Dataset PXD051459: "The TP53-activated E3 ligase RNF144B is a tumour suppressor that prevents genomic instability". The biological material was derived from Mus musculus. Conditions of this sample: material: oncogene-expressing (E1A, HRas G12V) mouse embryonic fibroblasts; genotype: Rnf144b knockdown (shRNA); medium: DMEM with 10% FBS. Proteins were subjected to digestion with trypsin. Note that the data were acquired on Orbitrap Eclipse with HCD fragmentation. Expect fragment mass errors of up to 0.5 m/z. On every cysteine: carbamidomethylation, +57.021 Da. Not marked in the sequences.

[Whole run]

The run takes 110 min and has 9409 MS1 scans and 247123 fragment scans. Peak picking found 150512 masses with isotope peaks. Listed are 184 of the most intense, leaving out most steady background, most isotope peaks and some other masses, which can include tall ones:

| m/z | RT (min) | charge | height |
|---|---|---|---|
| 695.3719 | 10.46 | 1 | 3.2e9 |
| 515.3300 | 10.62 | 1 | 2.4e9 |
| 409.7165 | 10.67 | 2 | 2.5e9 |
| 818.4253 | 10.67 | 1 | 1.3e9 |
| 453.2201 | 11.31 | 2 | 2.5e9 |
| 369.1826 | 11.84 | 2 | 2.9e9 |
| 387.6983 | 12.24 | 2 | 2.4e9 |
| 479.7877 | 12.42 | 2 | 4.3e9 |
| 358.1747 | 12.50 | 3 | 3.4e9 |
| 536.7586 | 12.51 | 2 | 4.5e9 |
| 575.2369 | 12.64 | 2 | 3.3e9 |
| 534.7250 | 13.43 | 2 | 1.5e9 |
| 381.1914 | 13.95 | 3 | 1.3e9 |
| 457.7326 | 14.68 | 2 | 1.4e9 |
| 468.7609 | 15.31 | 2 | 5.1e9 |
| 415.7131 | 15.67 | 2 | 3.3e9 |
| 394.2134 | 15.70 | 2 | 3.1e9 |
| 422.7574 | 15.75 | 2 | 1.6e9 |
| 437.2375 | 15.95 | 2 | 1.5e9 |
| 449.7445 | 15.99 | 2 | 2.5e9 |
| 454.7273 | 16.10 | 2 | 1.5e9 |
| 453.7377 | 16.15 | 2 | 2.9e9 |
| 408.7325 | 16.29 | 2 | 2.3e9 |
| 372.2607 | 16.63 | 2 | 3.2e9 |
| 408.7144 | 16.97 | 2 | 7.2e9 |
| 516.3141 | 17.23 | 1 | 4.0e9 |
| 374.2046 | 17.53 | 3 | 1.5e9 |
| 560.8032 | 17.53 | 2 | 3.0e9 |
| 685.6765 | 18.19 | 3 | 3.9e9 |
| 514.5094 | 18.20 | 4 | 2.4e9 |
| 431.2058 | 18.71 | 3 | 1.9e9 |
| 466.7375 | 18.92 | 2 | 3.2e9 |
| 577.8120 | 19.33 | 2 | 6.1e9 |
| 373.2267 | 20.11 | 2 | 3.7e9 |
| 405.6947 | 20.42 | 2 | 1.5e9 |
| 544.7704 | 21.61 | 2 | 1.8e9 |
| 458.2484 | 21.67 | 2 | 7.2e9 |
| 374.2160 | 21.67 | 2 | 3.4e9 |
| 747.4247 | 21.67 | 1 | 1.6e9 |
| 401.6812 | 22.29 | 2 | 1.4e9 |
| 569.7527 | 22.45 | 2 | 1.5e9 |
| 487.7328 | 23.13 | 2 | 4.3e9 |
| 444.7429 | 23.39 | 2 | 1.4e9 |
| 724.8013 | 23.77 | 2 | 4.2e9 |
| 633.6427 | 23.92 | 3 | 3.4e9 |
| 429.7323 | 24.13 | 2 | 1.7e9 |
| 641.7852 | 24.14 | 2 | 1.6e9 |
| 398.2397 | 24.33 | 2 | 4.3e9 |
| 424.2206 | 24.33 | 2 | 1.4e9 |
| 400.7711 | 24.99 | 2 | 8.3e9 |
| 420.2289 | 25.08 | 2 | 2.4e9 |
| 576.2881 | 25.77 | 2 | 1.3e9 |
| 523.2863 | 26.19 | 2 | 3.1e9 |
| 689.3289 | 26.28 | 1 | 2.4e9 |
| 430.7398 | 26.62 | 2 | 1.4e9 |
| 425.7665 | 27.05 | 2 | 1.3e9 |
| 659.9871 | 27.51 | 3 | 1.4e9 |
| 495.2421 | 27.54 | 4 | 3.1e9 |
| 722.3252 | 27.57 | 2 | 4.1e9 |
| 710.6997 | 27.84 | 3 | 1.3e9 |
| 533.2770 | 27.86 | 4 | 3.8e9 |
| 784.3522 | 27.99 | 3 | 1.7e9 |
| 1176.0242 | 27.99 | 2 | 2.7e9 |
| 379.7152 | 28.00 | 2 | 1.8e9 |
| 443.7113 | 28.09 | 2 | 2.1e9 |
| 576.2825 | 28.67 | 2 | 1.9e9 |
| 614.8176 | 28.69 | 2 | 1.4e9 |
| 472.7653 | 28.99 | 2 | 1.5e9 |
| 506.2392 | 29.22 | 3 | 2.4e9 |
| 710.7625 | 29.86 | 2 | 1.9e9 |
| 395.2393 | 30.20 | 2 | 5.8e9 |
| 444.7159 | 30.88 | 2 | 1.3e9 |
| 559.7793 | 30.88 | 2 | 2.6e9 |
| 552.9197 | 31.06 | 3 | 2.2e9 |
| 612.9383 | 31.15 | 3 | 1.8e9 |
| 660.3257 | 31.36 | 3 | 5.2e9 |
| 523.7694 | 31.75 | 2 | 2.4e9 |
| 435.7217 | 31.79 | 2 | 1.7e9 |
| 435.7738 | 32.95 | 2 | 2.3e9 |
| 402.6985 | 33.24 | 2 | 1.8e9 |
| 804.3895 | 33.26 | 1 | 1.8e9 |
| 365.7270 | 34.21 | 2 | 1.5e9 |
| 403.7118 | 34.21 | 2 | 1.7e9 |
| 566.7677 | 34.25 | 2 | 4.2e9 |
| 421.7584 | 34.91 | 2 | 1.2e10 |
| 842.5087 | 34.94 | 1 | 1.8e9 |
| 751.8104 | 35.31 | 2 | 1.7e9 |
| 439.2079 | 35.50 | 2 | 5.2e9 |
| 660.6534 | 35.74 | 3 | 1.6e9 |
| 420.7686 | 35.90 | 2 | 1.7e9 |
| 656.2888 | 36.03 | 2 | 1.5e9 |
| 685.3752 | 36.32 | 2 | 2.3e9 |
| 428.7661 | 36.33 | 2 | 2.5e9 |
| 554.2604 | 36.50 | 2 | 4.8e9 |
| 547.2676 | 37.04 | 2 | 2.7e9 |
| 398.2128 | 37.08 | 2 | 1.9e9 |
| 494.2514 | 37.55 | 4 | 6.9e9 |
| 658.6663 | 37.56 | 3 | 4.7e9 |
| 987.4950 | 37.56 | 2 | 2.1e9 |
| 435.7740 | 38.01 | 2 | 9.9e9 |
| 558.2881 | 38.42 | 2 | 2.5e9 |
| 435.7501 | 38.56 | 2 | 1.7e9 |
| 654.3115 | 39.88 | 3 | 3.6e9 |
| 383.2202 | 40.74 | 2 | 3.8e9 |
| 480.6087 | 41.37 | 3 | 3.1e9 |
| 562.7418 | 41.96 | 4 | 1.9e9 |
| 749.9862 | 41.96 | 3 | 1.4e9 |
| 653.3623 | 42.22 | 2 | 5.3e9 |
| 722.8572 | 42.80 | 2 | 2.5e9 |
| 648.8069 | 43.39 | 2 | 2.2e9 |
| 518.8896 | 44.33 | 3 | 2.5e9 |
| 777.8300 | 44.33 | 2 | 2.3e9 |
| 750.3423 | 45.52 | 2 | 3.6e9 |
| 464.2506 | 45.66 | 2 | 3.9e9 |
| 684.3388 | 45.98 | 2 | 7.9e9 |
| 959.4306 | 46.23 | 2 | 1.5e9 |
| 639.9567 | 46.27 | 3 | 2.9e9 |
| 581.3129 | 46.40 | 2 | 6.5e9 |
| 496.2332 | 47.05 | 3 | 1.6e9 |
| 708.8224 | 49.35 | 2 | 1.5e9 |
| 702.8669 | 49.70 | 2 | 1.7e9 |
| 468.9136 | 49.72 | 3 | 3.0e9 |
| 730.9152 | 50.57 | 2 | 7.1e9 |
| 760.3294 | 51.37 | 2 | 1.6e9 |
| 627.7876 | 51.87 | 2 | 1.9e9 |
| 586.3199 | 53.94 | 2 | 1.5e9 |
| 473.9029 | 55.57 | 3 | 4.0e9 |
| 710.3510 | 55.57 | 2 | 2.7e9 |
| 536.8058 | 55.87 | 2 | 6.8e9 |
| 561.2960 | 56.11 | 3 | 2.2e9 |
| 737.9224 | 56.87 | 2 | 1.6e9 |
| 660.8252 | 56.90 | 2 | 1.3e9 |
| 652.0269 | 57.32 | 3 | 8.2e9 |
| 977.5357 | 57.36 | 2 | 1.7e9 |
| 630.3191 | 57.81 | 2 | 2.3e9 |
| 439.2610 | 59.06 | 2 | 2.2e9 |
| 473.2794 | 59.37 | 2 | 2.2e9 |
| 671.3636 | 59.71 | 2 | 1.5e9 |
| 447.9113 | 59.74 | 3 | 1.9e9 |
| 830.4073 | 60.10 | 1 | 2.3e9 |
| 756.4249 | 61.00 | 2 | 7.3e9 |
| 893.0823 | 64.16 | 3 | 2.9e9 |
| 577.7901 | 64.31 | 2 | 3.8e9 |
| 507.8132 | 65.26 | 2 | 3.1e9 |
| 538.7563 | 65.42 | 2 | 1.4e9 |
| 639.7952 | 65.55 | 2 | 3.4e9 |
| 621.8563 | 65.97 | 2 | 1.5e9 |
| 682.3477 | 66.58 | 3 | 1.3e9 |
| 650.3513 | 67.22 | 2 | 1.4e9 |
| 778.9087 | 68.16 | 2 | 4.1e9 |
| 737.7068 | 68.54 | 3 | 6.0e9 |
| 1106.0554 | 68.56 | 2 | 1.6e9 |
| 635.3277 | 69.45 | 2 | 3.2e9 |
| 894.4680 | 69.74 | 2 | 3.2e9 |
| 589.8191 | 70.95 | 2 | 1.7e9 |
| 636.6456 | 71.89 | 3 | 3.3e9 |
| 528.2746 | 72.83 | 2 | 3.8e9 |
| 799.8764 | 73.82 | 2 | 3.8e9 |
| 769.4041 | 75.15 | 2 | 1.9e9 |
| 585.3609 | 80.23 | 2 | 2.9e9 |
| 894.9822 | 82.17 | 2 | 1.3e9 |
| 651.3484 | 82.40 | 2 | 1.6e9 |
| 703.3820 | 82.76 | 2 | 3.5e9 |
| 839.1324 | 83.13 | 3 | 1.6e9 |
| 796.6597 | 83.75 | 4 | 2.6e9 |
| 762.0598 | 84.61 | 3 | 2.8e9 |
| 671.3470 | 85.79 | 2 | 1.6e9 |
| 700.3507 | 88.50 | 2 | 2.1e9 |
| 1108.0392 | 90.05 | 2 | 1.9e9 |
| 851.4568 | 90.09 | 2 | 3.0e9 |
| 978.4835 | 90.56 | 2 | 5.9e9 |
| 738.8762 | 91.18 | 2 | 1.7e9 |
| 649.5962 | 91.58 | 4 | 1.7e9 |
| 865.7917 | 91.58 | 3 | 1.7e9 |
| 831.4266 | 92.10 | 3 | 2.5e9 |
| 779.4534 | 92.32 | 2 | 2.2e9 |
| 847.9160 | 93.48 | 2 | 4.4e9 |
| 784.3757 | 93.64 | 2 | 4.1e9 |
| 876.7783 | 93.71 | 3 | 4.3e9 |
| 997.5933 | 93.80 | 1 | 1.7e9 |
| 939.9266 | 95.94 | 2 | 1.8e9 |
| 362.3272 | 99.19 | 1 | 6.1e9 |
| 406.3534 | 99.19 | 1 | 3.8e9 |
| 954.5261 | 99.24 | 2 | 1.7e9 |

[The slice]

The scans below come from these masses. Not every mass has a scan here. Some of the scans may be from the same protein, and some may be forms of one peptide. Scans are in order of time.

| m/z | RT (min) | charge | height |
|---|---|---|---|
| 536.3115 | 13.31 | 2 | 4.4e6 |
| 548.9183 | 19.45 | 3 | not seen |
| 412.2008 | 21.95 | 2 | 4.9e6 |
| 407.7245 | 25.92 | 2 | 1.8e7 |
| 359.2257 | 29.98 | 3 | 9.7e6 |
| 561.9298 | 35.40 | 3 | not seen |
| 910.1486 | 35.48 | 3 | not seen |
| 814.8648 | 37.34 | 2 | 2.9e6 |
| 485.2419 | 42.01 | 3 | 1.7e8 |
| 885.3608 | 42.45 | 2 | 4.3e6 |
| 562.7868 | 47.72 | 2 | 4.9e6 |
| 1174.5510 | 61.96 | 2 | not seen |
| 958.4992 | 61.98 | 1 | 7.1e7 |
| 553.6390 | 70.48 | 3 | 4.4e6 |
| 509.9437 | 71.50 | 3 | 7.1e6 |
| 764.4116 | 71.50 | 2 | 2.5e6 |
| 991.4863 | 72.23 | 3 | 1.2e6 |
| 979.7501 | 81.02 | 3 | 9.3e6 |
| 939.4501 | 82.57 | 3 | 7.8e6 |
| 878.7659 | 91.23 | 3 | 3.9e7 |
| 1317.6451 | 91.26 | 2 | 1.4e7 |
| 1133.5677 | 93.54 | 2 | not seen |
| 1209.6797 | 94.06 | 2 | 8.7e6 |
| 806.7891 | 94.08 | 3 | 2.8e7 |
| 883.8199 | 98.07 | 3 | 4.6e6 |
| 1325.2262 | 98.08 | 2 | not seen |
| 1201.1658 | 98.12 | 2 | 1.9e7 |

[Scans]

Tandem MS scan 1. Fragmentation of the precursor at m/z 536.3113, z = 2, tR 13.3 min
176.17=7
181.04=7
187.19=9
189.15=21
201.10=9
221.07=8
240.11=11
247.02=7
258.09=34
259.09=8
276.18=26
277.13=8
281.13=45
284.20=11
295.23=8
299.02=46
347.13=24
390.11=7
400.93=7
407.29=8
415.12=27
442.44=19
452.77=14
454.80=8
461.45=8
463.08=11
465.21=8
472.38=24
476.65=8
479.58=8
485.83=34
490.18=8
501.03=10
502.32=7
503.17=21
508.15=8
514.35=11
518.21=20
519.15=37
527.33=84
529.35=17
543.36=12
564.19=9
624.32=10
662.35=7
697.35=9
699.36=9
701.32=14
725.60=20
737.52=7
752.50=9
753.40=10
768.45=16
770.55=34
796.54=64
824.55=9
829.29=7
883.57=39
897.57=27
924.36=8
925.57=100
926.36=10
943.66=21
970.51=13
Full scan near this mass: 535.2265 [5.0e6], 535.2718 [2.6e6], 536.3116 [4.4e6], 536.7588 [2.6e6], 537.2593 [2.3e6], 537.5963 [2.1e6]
First choice: TSLARPVAEK - 99%
Source protein: Protein FAM114A2 (Fam114a2, Q8VE88)
Ions assigned: b2 189.15 | y2 276.18 | b3-H2O 284.20 | y3 347.13 | y8++ 442.44 | y9++ 485.83 | precursor-H2O++ 527.33 | b5 529.35 | y5 543.36 | y6 699.36 | b7 725.60 | y7-H2O 752.50 | y7 770.55 | b8 796.54 | y8 883.57 | a9 897.57 | b9 925.57 | y9 970.51

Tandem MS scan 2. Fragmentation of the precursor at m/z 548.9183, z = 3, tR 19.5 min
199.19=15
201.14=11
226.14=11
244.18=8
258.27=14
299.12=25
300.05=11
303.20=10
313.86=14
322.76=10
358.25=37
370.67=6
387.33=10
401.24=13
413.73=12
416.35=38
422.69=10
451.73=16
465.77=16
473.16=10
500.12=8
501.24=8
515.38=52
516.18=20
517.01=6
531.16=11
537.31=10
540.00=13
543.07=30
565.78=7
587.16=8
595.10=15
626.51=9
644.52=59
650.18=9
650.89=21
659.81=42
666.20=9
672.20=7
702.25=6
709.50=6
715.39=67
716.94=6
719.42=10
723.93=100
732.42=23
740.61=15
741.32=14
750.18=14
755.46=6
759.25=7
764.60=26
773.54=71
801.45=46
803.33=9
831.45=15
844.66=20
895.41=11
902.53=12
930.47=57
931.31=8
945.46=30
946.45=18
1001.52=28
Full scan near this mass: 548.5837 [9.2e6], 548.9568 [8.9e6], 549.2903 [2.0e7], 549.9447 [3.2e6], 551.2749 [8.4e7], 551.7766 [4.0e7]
First choice: VDN[Deamidated]GNKATEDDSPPGK - 75%; or VDNGN[Deamidated]KATEDDSPPGK - 10%
Positional isomers that this scan does not fully resolve.
Source protein: Poly [ADP-ribose] polymerase 2 (Parp2, O88554)
Ions assigned, taking the likeliest candidate: y7++ 358.25 | b4 387.33 | b8++ 401.24 | y8++ 422.69 | b9++ 465.77 | y9++ or a5 473.16 | b5 501.24 | precursor-H2O+++ 543.07 | y7 715.39 | b15++ 750.18 | y15++ 773.54 | b8 801.45 | b9 930.47 | b9 isotope 931.31 | y9 945.46 | y9 isotope 946.45

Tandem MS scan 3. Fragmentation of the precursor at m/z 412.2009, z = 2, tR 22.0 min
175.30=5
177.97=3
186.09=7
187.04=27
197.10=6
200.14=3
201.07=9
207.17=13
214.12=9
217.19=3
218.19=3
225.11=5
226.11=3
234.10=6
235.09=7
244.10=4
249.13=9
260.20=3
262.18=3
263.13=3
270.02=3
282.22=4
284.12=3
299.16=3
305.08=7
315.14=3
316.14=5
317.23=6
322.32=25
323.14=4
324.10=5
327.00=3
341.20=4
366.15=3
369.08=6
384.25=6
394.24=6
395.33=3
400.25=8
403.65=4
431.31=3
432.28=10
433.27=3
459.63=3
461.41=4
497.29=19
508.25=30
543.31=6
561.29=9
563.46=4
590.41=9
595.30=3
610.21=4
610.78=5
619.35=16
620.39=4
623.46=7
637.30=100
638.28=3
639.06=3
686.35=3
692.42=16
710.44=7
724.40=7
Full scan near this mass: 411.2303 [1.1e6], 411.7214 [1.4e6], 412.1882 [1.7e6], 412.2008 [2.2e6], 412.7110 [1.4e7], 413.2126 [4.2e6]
First choice: SVEGEFR - 95%
Source protein: 28S rRNA (uridine-N(3))-methyltransferase (Spout1, Q3UHX9)
Ions assigned: b2 187.04 | b3 316.14 | y2 322.32 | y4 508.25 | y5-H2O 619.35 | y5 637.30 | y5 isotope 638.28

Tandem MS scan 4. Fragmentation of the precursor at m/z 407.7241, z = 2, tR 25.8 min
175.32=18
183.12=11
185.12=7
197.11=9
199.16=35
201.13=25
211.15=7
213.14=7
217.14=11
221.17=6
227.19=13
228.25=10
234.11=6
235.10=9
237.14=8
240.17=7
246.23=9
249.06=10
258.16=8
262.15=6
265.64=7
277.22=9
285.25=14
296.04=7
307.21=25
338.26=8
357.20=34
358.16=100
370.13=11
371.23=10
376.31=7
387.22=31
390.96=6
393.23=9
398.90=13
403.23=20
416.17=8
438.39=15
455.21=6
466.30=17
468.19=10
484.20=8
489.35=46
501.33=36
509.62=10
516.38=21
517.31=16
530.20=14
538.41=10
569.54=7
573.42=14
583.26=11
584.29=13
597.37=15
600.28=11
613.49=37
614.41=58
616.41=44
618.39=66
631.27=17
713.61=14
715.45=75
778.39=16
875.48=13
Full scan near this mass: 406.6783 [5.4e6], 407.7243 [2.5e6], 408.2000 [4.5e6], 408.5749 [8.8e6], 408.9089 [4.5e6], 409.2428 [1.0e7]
First choice: unknown

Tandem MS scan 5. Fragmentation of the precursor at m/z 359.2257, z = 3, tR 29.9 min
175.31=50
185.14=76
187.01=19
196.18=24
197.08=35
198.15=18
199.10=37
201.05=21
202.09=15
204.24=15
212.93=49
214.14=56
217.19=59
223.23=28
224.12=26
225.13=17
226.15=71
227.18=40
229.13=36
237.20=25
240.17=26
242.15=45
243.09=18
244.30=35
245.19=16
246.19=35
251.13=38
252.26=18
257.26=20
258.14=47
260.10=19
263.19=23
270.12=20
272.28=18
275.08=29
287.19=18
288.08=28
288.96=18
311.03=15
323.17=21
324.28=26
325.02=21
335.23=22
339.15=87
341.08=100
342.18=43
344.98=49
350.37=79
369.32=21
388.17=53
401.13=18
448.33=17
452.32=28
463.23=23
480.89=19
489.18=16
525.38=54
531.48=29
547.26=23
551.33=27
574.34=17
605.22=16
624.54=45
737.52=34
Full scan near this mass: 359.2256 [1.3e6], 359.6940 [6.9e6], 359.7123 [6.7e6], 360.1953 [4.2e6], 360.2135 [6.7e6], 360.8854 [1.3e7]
First choice: PQIIVHIQK - 99%
Source protein: Dynein axonemal assembly factor 10 (Dnaaf10, Q8BGF3)
Ions assigned: b2 226.15 | y4++ 263.19 | y2 275.08 | b3 339.15 | b6++ 344.98 | y6++ 369.32 | y3 388.17 | b4 452.32 | y4 525.38 | b5 551.33 | y5 624.54 | y6 737.52

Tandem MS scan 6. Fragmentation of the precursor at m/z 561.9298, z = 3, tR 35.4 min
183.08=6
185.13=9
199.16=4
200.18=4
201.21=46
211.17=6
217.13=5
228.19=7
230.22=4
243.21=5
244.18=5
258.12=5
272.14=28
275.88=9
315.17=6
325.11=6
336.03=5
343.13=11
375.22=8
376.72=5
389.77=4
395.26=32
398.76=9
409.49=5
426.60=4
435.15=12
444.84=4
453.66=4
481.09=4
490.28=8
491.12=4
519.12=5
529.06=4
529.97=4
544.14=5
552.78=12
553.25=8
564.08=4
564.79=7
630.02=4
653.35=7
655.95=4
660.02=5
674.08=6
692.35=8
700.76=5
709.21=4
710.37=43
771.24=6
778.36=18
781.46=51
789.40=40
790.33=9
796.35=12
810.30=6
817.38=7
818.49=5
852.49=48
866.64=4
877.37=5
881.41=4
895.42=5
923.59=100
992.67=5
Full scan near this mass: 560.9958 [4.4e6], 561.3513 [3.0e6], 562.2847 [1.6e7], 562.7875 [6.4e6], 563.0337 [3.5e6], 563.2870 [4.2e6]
First choice: NHNDLN[Deamidated]SVPQEPYR - 65%; or N[Deamidated]HNDLNSVPQEPYR - 20%; or NHN[Deamidated]DLNSVPQEPYR - 10%
Positional isomers that this scan does not fully resolve.
Source protein: Lysosomal alpha-glucosidase (Gaa, P70699)
Ions assigned, taking the likeliest candidate: y6++ 395.26 | b7++ 398.76 | y3 435.15 | y7++ 444.84 | b4 481.09 | y11++ 660.02 | y5 692.35 | b6 709.21 | b7-H2O 778.36 | y6 789.40 | y6 isotope 790.33 | b7 796.35 | b8 895.42

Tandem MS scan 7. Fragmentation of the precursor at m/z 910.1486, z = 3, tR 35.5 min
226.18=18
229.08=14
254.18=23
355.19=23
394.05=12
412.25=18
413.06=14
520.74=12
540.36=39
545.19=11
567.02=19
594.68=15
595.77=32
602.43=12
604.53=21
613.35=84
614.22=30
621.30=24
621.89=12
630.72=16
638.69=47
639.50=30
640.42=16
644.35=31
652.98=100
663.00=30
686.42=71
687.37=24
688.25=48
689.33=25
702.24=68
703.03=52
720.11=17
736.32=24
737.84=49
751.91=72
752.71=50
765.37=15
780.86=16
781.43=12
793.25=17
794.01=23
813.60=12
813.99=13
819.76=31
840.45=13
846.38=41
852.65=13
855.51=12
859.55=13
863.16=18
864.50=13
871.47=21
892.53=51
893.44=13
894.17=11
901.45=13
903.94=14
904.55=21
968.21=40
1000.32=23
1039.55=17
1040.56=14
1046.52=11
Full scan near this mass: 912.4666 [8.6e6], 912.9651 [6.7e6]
First choice: unidentified

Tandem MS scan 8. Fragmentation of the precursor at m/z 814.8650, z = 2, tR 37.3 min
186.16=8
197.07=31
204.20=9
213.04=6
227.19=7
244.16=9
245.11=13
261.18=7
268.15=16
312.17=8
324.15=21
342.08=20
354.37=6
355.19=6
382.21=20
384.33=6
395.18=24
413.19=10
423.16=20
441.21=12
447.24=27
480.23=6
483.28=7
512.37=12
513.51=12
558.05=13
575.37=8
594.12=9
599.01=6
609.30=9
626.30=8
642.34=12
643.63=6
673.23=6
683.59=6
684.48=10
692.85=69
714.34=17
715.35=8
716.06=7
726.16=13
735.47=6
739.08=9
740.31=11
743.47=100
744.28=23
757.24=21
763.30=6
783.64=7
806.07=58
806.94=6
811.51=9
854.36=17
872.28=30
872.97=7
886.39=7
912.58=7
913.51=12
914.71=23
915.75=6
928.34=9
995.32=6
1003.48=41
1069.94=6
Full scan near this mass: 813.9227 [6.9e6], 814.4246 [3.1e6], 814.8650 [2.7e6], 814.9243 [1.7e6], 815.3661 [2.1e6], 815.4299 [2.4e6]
First choice: EDPVANMEPAQGENK - 99%
Source protein: Dynein axonemal assembly factor 10 (Dnaaf10, Q8BGF3)
Ions assigned: b2-H2O 227.19 | y2-NH3 244.16 | b2 245.11 | y2 261.18 | b3-H2O 324.15 | b3 342.08 | a4 413.19 | b4-H2O 423.16 | b4 441.21 | y4 447.24 | b5 512.37 | y5 575.37 | b6-NH3 609.30 | b6 626.30 | y13++ 692.85 | b7-NH3 740.31 | y7 743.47 | y7 isotope 744.28 | b7 757.24 | precursor-H2O++ 806.07 | y8-H2O 854.36 | y8 872.28 | b8 886.39 | y9 1003.48

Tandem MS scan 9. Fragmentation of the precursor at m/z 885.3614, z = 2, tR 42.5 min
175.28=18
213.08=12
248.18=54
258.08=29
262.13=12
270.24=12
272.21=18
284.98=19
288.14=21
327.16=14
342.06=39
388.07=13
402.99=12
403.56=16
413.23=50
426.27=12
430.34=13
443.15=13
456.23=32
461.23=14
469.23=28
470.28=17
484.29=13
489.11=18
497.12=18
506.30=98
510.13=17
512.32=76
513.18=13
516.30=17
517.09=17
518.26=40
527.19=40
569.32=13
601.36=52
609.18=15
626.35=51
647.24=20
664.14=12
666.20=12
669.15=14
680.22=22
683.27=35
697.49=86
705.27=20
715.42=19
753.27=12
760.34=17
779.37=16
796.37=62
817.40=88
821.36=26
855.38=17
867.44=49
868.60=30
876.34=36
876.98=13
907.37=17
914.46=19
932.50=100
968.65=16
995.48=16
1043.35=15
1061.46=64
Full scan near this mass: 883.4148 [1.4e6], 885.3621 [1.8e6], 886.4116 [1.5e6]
First choice: SCTGESSEN[Deamidated]GLEDIDR - 98%
Source protein: Ribosome quality control complex subunit TCF25 (Tcf25, Q8R3L2)
Ions assigned: b2 248.18 | b4-H2O 388.07 | b5-H2O 517.09 | y4 518.26 | y5 647.24 | y12++ 683.27 | y6 760.34 | y7 817.40 | precursor-H2O++ 876.34 | y8-H2O 914.46 | y8 932.50 | y9 1061.46

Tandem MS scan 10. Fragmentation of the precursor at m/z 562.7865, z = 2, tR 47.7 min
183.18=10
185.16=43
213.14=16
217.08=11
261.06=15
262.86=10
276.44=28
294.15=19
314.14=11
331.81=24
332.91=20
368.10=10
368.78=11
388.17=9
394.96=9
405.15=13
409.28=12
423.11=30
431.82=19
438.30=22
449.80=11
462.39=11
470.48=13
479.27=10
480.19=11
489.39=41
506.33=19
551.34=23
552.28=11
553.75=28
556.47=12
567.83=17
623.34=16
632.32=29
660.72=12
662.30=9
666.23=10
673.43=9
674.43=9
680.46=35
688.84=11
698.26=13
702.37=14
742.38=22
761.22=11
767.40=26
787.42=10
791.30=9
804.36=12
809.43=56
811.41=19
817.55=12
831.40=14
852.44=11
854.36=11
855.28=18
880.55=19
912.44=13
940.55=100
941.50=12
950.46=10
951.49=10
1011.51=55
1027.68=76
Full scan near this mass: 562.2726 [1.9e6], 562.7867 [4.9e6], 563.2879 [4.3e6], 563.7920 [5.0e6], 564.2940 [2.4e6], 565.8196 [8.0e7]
First choice: LAMEEIYQK - 90%; or IVTEMQEFK - 5%
More than one sequence is compatible with the scan.
Ions assigned, taking the likeliest candidate: b2 185.16 | y4++ 276.44 | y3 438.30 | y8++ 506.33 | y4 551.34 | y4 isotope 552.28 | precursor-H2O++ 553.75 | y5 680.46 | y6 809.43 | y7 940.55 | y7 isotope 941.50 | y8 1011.51

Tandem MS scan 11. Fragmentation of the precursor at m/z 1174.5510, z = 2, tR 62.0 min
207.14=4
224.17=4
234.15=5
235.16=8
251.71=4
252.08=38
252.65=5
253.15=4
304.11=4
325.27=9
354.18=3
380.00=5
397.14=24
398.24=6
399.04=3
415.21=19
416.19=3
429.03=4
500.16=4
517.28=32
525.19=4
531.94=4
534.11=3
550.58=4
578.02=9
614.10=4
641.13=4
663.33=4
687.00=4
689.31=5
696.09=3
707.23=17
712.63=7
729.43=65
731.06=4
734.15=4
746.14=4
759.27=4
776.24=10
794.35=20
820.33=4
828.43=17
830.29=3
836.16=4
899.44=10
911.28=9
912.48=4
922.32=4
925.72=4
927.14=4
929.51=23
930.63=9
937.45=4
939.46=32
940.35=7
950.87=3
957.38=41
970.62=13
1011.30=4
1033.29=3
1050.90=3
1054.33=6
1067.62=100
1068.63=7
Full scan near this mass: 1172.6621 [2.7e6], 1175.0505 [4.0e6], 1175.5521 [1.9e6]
First choice: HNYYESYPLNPAAVPDNVER - 99%
Source protein: Bifunctional arginine demethylase and lysyl-hydroxylase JMJD6 (Jmjd6, Q9ERI5)
Ions assigned: a2 224.17 | b2-H2O 234.15 | b2-NH3 235.16 | b2 252.08 | y2 304.11 | b3-H2O 397.14 | b3 415.21 | b3 isotope 416.19 | y4-NH3 500.16 | y4 517.28 | b5-H2O 689.31 | b5 707.23 | y6 729.43 | b6-H2O 776.24 | b6 794.35 | y7 828.43 | y8 899.44 | a7 929.51 | b7-H2O 939.46 | b7 957.38 | y9 970.62 | b8 1054.33 | y10 1067.62 | y10 isotope 1068.63

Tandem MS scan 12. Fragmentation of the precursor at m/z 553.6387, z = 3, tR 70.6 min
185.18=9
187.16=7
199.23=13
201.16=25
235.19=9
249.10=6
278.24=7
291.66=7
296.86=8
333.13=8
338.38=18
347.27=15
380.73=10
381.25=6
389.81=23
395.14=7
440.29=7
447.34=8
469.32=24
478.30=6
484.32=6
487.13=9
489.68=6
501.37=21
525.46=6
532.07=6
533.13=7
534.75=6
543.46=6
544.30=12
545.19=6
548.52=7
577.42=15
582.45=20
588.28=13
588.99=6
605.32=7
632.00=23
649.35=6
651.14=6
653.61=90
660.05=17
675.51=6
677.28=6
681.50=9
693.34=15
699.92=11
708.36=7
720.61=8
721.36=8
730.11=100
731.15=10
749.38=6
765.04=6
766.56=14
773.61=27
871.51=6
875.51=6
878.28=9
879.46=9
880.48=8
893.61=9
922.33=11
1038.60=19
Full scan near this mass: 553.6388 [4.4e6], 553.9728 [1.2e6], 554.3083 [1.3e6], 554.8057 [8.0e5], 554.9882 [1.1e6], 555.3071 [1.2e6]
First choice: LSPVSHGNTIALFFR - 99%
Source protein: Ribosome quality control complex subunit TCF25 (Tcf25, Q8R3L2)
Ions assigned: b4++ 199.23 | b2 201.16 | y3++ 235.19 | b9++ 447.34 | y3 469.32 | b5 484.32 | y13+++ 487.13 | y4 582.45 | y10++ 588.28 | y11++ 632.00 | y5 653.61 | y12++ 681.50 | y13++ 730.11 | y6 766.56 | y14++ 773.61 | b9-H2O 875.51 | b9 893.61 | y9 1038.60

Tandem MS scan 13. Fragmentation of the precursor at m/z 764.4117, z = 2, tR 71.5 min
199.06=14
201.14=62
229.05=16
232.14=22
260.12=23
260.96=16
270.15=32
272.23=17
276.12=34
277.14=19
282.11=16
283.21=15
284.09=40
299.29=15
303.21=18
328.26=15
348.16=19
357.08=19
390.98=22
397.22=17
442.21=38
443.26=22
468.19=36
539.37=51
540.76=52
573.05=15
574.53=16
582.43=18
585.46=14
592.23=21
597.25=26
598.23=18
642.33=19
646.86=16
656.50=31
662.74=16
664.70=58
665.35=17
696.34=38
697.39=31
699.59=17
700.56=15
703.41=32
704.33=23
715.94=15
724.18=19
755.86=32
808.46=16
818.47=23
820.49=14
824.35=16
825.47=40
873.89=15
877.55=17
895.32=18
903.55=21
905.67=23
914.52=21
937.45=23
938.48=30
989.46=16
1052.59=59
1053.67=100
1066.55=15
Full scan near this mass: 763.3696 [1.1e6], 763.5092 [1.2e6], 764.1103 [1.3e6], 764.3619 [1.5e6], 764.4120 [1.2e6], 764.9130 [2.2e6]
First choice: SLFQDLQVEALHK - 99%
Source protein: E3 ubiquitin-protein ligase UBR4 (Ubr4, A2AN08)
Ions assigned: b2 201.14 | y2 284.09 | b3 348.16 | y3 397.22 | y4 468.19 | y5 597.25 | y6 696.34 | y7 824.35 | y8 937.45 | y9 1052.59

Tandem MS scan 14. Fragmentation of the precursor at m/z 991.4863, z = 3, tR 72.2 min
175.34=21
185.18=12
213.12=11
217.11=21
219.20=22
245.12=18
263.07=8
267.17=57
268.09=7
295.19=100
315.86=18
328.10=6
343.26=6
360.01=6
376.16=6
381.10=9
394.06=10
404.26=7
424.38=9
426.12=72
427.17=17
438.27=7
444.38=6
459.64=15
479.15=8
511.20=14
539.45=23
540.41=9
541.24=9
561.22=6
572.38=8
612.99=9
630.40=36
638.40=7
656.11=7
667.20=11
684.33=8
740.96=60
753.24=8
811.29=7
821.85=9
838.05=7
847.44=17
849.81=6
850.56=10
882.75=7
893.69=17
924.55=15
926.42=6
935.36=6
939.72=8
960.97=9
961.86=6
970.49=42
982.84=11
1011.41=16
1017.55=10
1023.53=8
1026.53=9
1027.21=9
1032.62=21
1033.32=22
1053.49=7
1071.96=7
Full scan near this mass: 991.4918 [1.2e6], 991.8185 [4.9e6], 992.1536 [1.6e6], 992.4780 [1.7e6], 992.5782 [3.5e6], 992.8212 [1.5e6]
First choice: YMMIVDPAISSAGPAGSYRPYDEGLRR - 99%
Source protein: Lysosomal alpha-glucosidase (Gaa, P70699)
Ions assigned: y1 175.34 | a2 267.17 | b2 295.19 | y5++ 315.86 | b3 426.12 | b3 isotope 427.17 | y3 444.38 | b4 539.45 | b4 isotope 540.41 | y5 630.40 | b5 638.40 | y21+++ 740.96 | y15++ 847.44 | b7 850.56 | y17++ 926.42 | y19++ 1026.53 | b20++ 1033.32

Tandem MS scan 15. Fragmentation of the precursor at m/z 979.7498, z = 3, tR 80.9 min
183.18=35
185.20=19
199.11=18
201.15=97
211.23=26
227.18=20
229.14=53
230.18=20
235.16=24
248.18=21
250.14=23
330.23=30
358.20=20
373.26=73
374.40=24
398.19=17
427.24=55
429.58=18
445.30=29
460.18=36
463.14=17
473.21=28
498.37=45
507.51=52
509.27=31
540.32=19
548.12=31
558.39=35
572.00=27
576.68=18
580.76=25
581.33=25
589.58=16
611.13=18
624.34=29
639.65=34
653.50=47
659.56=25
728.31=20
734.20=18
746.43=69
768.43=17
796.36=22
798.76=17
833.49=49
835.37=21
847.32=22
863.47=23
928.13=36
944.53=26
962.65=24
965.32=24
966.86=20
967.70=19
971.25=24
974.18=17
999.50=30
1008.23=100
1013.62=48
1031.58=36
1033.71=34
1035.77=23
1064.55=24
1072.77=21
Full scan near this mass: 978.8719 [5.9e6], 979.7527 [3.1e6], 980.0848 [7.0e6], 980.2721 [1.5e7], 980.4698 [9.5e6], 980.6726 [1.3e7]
First choice: EVFSLAEFCEEEEEERQGDDNFTK - 99%
Source protein: Protein FAM114A2 (Fam114a2, Q8VE88)
Ions assigned: a2 201.15 | b2-H2O 211.23 | b2 229.14 | y2 248.18 | b3-H2O 358.20 | b4-H2O 445.30 | b4 463.14 | y4 509.27 | y5 624.34 | y12++ 734.20 | y7 796.36 | y13++ 798.76 | y14++ 863.47 | y15++ 928.13 | y16++ 1008.23

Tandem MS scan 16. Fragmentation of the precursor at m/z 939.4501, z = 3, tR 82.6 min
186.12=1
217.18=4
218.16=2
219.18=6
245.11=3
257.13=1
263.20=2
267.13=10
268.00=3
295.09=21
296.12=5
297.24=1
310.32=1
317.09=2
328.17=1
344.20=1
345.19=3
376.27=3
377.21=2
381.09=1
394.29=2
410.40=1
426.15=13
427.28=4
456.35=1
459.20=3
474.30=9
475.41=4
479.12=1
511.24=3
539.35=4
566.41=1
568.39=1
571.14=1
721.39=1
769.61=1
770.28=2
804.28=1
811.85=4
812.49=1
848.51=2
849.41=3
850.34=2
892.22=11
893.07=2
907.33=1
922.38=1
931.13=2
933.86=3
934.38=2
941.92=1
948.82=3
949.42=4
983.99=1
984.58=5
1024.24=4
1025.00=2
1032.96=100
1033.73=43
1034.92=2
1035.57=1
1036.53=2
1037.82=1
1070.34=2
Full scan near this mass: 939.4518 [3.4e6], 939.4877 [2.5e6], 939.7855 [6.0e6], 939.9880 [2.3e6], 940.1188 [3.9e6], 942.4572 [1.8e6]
Compared with scan 14, this peptide measures about 156.11 Da lighter. The peaks in common include that scan's b2, b3 and b4. Moved by the same mass: scan 14's y5 to 474.30 (y4 here).
First choice: YMMIVDPAISSAGPAGSYRPYDEGLR - 90%
Source protein: Lysosomal alpha-glucosidase (Gaa, P70699)
Ions assigned: a2 267.13 | b2 295.09 | y3 345.19 | b3 426.15 | b3 isotope 427.28 | y4 474.30 | a4 511.24 | b4 539.35 | y7 849.41 | y17++ 892.22 | b20++ or y20++ 1032.96

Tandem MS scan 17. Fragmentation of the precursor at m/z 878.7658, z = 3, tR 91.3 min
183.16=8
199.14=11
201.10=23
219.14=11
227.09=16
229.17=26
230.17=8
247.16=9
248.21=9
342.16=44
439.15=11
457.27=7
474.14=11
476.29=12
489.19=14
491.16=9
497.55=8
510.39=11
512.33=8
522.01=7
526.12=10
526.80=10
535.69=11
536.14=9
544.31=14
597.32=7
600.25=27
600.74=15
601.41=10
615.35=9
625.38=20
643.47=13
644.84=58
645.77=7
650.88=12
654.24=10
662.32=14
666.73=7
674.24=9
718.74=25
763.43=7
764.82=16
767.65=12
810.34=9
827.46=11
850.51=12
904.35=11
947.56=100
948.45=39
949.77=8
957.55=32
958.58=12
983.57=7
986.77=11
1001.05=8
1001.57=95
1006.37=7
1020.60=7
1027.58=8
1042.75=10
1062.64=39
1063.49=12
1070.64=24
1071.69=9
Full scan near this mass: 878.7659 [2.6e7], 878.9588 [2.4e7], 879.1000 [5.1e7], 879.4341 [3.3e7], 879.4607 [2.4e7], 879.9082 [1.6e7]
First choice: GDTVARPLFLEFPEDPSTWSVDR - 99%
Source protein: Lysosomal alpha-glucosidase (Gaa, P70699)
Ions assigned: y4 476.29 | b10++ 536.14 | b6 600.25 | b11++ 600.74 | y11++ 644.84 | y5 662.32 | b12++ 674.24 | y12++ 718.74 | y6 763.43 | b8 810.34 | y7 850.51 | y8 947.56 | y8 isotope 948.45 | b9 957.55 | b9 isotope 958.58 | y9 1062.64 | y9 isotope 1063.49 | b10 1070.64 | b10 isotope 1071.69

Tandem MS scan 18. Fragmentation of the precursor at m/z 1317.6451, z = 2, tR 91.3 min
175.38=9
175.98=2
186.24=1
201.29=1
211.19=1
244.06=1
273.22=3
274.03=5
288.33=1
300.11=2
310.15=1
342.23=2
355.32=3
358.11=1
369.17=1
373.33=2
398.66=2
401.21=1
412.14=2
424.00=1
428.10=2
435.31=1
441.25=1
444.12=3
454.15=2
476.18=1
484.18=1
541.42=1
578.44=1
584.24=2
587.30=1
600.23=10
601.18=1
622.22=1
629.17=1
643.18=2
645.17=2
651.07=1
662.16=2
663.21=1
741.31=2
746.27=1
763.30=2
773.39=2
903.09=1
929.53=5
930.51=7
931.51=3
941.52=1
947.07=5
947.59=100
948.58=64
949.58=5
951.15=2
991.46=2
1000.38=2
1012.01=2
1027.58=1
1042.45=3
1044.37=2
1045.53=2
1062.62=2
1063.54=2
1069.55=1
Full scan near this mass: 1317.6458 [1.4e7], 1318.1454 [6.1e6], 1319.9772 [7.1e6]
The same neutral mass as scan 17, at another charge and at about the same time. Recurring here: that scan's b6, y8 and y9.
First choice: GDTVARPLFLEFPEDPSTWSVDR - 99%
Source protein: Lysosomal alpha-glucosidase (Gaa, P70699)
Ions assigned: y1 175.38 | y2-NH3 273.22 | b3 274.03 | b4-H2O 355.32 | b4 373.33 | b5 444.12 | b6 600.23 | b6 isotope 601.18 | y8-NH3 930.51 | y8-NH3 isotope 931.51 | y8 947.59 | y8 isotope 948.58 | a10 1042.45 | y9 1062.62 | y9 isotope 1063.54

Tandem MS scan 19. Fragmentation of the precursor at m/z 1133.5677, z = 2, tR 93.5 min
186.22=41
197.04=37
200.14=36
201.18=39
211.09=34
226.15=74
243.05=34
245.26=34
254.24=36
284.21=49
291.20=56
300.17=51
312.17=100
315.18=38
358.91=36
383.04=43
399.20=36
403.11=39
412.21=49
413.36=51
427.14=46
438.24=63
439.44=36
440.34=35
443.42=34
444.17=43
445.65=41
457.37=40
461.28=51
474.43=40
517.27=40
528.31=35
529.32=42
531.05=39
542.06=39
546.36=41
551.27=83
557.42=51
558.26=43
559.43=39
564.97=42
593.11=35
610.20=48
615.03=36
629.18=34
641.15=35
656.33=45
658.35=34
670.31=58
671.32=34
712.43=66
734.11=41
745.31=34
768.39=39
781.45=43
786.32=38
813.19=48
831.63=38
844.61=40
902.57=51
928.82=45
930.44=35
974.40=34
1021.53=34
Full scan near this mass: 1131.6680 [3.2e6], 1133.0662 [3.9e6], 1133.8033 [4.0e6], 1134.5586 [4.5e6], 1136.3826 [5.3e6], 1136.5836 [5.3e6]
First choice: VPMGSGQEAAVAVTWTEIFSGK with an M+1 precursor - 75%
Source protein: Tyrosine-protein phosphatase non-receptor type 23 (Ptpn23, Q6PB44), if the peptide is right
Ions assigned: y3 291.20 | a3 300.17 | y4 438.24 | b6 529.32 | y5 551.27 | b8-H2O 768.39 | y7 781.45 | b8 786.32

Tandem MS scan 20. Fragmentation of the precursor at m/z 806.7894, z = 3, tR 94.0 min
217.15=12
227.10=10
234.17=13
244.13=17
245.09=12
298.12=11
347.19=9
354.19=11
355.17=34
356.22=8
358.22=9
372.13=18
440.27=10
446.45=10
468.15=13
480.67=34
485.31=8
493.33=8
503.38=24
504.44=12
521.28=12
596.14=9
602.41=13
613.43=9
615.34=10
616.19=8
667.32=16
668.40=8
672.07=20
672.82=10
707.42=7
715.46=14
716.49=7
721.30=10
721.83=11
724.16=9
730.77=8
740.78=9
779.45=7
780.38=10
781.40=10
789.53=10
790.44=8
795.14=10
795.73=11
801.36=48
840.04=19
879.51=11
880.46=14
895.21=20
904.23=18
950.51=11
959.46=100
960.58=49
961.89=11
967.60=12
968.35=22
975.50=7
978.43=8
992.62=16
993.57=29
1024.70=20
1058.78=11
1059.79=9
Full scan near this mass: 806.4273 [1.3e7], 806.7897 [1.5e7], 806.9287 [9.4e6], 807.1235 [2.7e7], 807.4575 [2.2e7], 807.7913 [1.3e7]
First choice: QDQIQQVVNHGLVPFLVGVLSK - 99%
Source protein: Importin subunit alpha-1 (Kpna2, P52293)
Ions assigned: y2-NH3 217.15 | b2-NH3 227.10 | y2 234.17 | b2 244.13 | y3 347.19 | b3-H2O 354.19 | b3-NH3 355.17 | b3-NH3 isotope 356.22 | y7++ 358.22 | b3 372.13 | y4 446.45 | y9++ 480.67 | b4 or y5-H2O 485.31 | y5 503.38 | y6 602.41 | b5 613.43 | b11-H2O++ or y12++ 615.34 | y7 715.46 | y7 isotope 716.49 | y14++ 740.78 | y9 959.46 | y9 isotope 960.58 | y18++ 967.60 | y10 1058.78 | y10 isotope 1059.79

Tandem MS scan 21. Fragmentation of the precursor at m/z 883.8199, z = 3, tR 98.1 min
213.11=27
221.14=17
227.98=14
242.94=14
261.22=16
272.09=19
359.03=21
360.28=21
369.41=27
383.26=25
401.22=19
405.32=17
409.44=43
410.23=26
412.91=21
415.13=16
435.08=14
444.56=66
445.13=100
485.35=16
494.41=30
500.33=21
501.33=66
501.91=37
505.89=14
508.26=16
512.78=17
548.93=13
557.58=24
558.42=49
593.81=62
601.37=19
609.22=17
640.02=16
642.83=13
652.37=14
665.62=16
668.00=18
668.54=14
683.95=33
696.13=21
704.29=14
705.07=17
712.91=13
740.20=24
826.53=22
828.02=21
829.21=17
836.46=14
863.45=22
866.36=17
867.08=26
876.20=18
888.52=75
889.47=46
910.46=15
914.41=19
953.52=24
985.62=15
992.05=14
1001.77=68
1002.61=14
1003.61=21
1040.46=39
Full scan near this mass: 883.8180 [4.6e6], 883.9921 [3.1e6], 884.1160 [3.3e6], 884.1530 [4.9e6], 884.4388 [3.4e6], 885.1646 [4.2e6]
First choice: HGAIDPLLALLAVPDLSTLACGYLR - 99%
Source protein: Importin subunit alpha-1 (Kpna2, P52293)
Ions assigned: b8++ 409.44 | b9++ 445.13 | b5 494.41 | b10++ 501.33 | y4 508.26 | b12++ 593.81 | b13++ 642.83 | y5 668.54 | b7 704.29 | b9 888.52 | b9 isotope 889.47 | y8 953.52 | b10 1001.77 | b10 isotope 1002.61 | y9 1040.46

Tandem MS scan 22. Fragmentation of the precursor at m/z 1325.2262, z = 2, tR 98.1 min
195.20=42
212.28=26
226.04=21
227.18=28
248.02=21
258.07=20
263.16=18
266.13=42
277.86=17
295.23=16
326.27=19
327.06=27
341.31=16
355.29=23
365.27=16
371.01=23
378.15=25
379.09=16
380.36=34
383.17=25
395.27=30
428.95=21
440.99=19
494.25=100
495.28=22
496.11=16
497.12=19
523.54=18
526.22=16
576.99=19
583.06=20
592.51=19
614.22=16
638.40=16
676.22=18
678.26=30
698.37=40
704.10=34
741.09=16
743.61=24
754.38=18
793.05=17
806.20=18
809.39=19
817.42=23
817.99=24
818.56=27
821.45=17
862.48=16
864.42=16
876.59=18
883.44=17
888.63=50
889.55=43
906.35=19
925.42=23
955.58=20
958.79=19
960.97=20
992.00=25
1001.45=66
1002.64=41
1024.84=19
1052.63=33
Same neutral mass as scan 21, at another charge and at about the same time. Shared peaks include that scan's b5, b7, b9 and b10.
First choice: HGAIDPLLALLAVPDLSTLACGYLR - 90%
Source protein: Importin subunit alpha-1 (Kpna2, P52293)
Ions assigned: b2 195.20 | b3-H2O 248.02 | b3 266.13 | b5 494.25 | b5 isotope 495.28 | b7 704.10 | b8 817.42 | b9 888.63 | b10 1001.45 | b10 isotope 1002.64

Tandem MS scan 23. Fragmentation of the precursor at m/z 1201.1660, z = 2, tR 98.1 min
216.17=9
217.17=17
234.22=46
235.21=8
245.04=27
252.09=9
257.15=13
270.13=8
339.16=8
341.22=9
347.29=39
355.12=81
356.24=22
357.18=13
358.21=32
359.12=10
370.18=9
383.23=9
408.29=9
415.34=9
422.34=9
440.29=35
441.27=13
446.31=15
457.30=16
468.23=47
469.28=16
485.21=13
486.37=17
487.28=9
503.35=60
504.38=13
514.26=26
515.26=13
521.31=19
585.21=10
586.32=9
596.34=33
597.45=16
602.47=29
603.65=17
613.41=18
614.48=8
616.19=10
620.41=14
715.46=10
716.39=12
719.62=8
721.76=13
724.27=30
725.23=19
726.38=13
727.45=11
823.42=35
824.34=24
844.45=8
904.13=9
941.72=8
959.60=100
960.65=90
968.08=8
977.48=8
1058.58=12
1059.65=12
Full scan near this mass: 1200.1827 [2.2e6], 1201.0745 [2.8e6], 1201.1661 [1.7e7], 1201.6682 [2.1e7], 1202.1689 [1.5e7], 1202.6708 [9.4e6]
Compared with scan 20, this peptide measures about 17.03 Da lighter. Shared peaks include that scan's y2, y3, y4, y5, y6, y7, y9 and y10. Shifted by that mass: that scan's b3 to 355.12, b5 to 596.34.
First choice: [Gln->pyro-Glu]-QDQIQQVVNHGLVPFLVGVLSK - 99%
Source protein: Importin subunit alpha-1 (Kpna2, P52293)
Ions assigned: y2-H2O 216.17 | y2-NH3 217.17 | y2 234.22 | y3 347.29 | b3 355.12 | b3 isotope 356.24 | y4 446.31 | b4 468.23 | b4 isotope 469.28 | y5 503.35 | y5 isotope 504.38 | b5 596.34 | b5 isotope 597.45 | y6 602.47 | y7 715.46 | b6 724.27 | b7 823.42 | b7 isotope 824.34 | y9 959.60 | y10 1058.58

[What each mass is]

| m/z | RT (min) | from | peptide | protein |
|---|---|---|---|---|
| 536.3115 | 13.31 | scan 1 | TSLARPVAEK | Fam114a2 |
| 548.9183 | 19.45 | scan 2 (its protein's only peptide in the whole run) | VDN[Deamidated]GNKATEDDSPPGK (site uncertain) | Parp2 (rests on one peptide) |
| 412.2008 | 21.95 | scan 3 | SVEGEFR | Spout1 |
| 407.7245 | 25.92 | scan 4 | no label | - |
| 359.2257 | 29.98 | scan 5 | PQIIVHIQK | Dnaaf10 |
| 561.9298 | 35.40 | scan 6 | NHNDLN[Deamidated]SVPQEPYR (site uncertain) | Gaa |
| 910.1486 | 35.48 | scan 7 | no label | - |
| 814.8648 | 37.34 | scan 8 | EDPVANMEPAQGENK | Dnaaf10 |
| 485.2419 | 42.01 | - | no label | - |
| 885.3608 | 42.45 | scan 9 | SCTGESSEN[Deamidated]GLEDIDR | Tcf25 |
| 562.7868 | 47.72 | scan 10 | LAMEEIYQK | - |
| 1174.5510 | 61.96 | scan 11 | HNYYESYPLNPAAVPDNVER | Jmjd6 |
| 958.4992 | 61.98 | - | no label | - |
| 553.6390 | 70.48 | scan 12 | LSPVSHGNTIALFFR | Tcf25 |
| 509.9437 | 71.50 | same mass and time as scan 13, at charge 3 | SLFQDLQVEALHK | Ubr4 |
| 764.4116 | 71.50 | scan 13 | SLFQDLQVEALHK | Ubr4 |
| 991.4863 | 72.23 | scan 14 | YMMIVDPAISSAGPAGSYRPYDEGLRR | Gaa |
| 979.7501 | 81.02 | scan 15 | EVFSLAEFCEEEEEERQGDDNFTK | Fam114a2 |
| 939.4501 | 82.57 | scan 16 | YMMIVDPAISSAGPAGSYRPYDEGLR | Gaa |
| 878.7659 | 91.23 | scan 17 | GDTVARPLFLEFPEDPSTWSVDR | Gaa |
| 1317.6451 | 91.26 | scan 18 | GDTVARPLFLEFPEDPSTWSVDR | Gaa |
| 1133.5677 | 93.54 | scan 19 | VPMGSGQEAAVAVTWTEIFSGK with an M+1 precursor (uncertain) | Ptpn23, if the peptide is right |
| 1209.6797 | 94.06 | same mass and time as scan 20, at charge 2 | QDQIQQVVNHGLVPFLVGVLSK | Kpna2 |
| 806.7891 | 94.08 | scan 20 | QDQIQQVVNHGLVPFLVGVLSK | Kpna2 |
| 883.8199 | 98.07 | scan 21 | HGAIDPLLALLAVPDLSTLACGYLR | Kpna2 |
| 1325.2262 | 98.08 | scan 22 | HGAIDPLLALLAVPDLSTLACGYLR | Kpna2 |
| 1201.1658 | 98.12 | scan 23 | [Gln->pyro-Glu]-QDQIQQVVNHGLVPFLVGVLSK | Kpna2 |

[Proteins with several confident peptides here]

- Scans 1 and 15: 2 peptides of Protein FAM114A2 (Fam114a2, Q8VE88). These scans cover residues 284-307 and 338-347 of its 497 residues.
- Scans 5 and 8: 2 peptides of Dynein axonemal assembly factor 10 (Dnaaf10, Q8BGF3). These scans cover residues 7-15 and 150-164 of its 357 residues.
- Scans 6, 14, 16, 17 and 18: 4 peptides of Lysosomal alpha-glucosidase (Gaa, P70699). These scans cover residues 438-464, 673-686 and 720-742 of its 953 residues.
- Scans 9 and 12: 2 peptides of Ribosome quality control complex subunit TCF25 (Tcf25, Q8R3L2). These scans cover residues 137-152 and 601-615 of its 676 residues.
- Scans 20, 21, 22 and 23: 2 peptides of Importin subunit alpha-1 (Kpna2, P52293). These scans cover residues 203-227 and 367-388 of its 529 residues.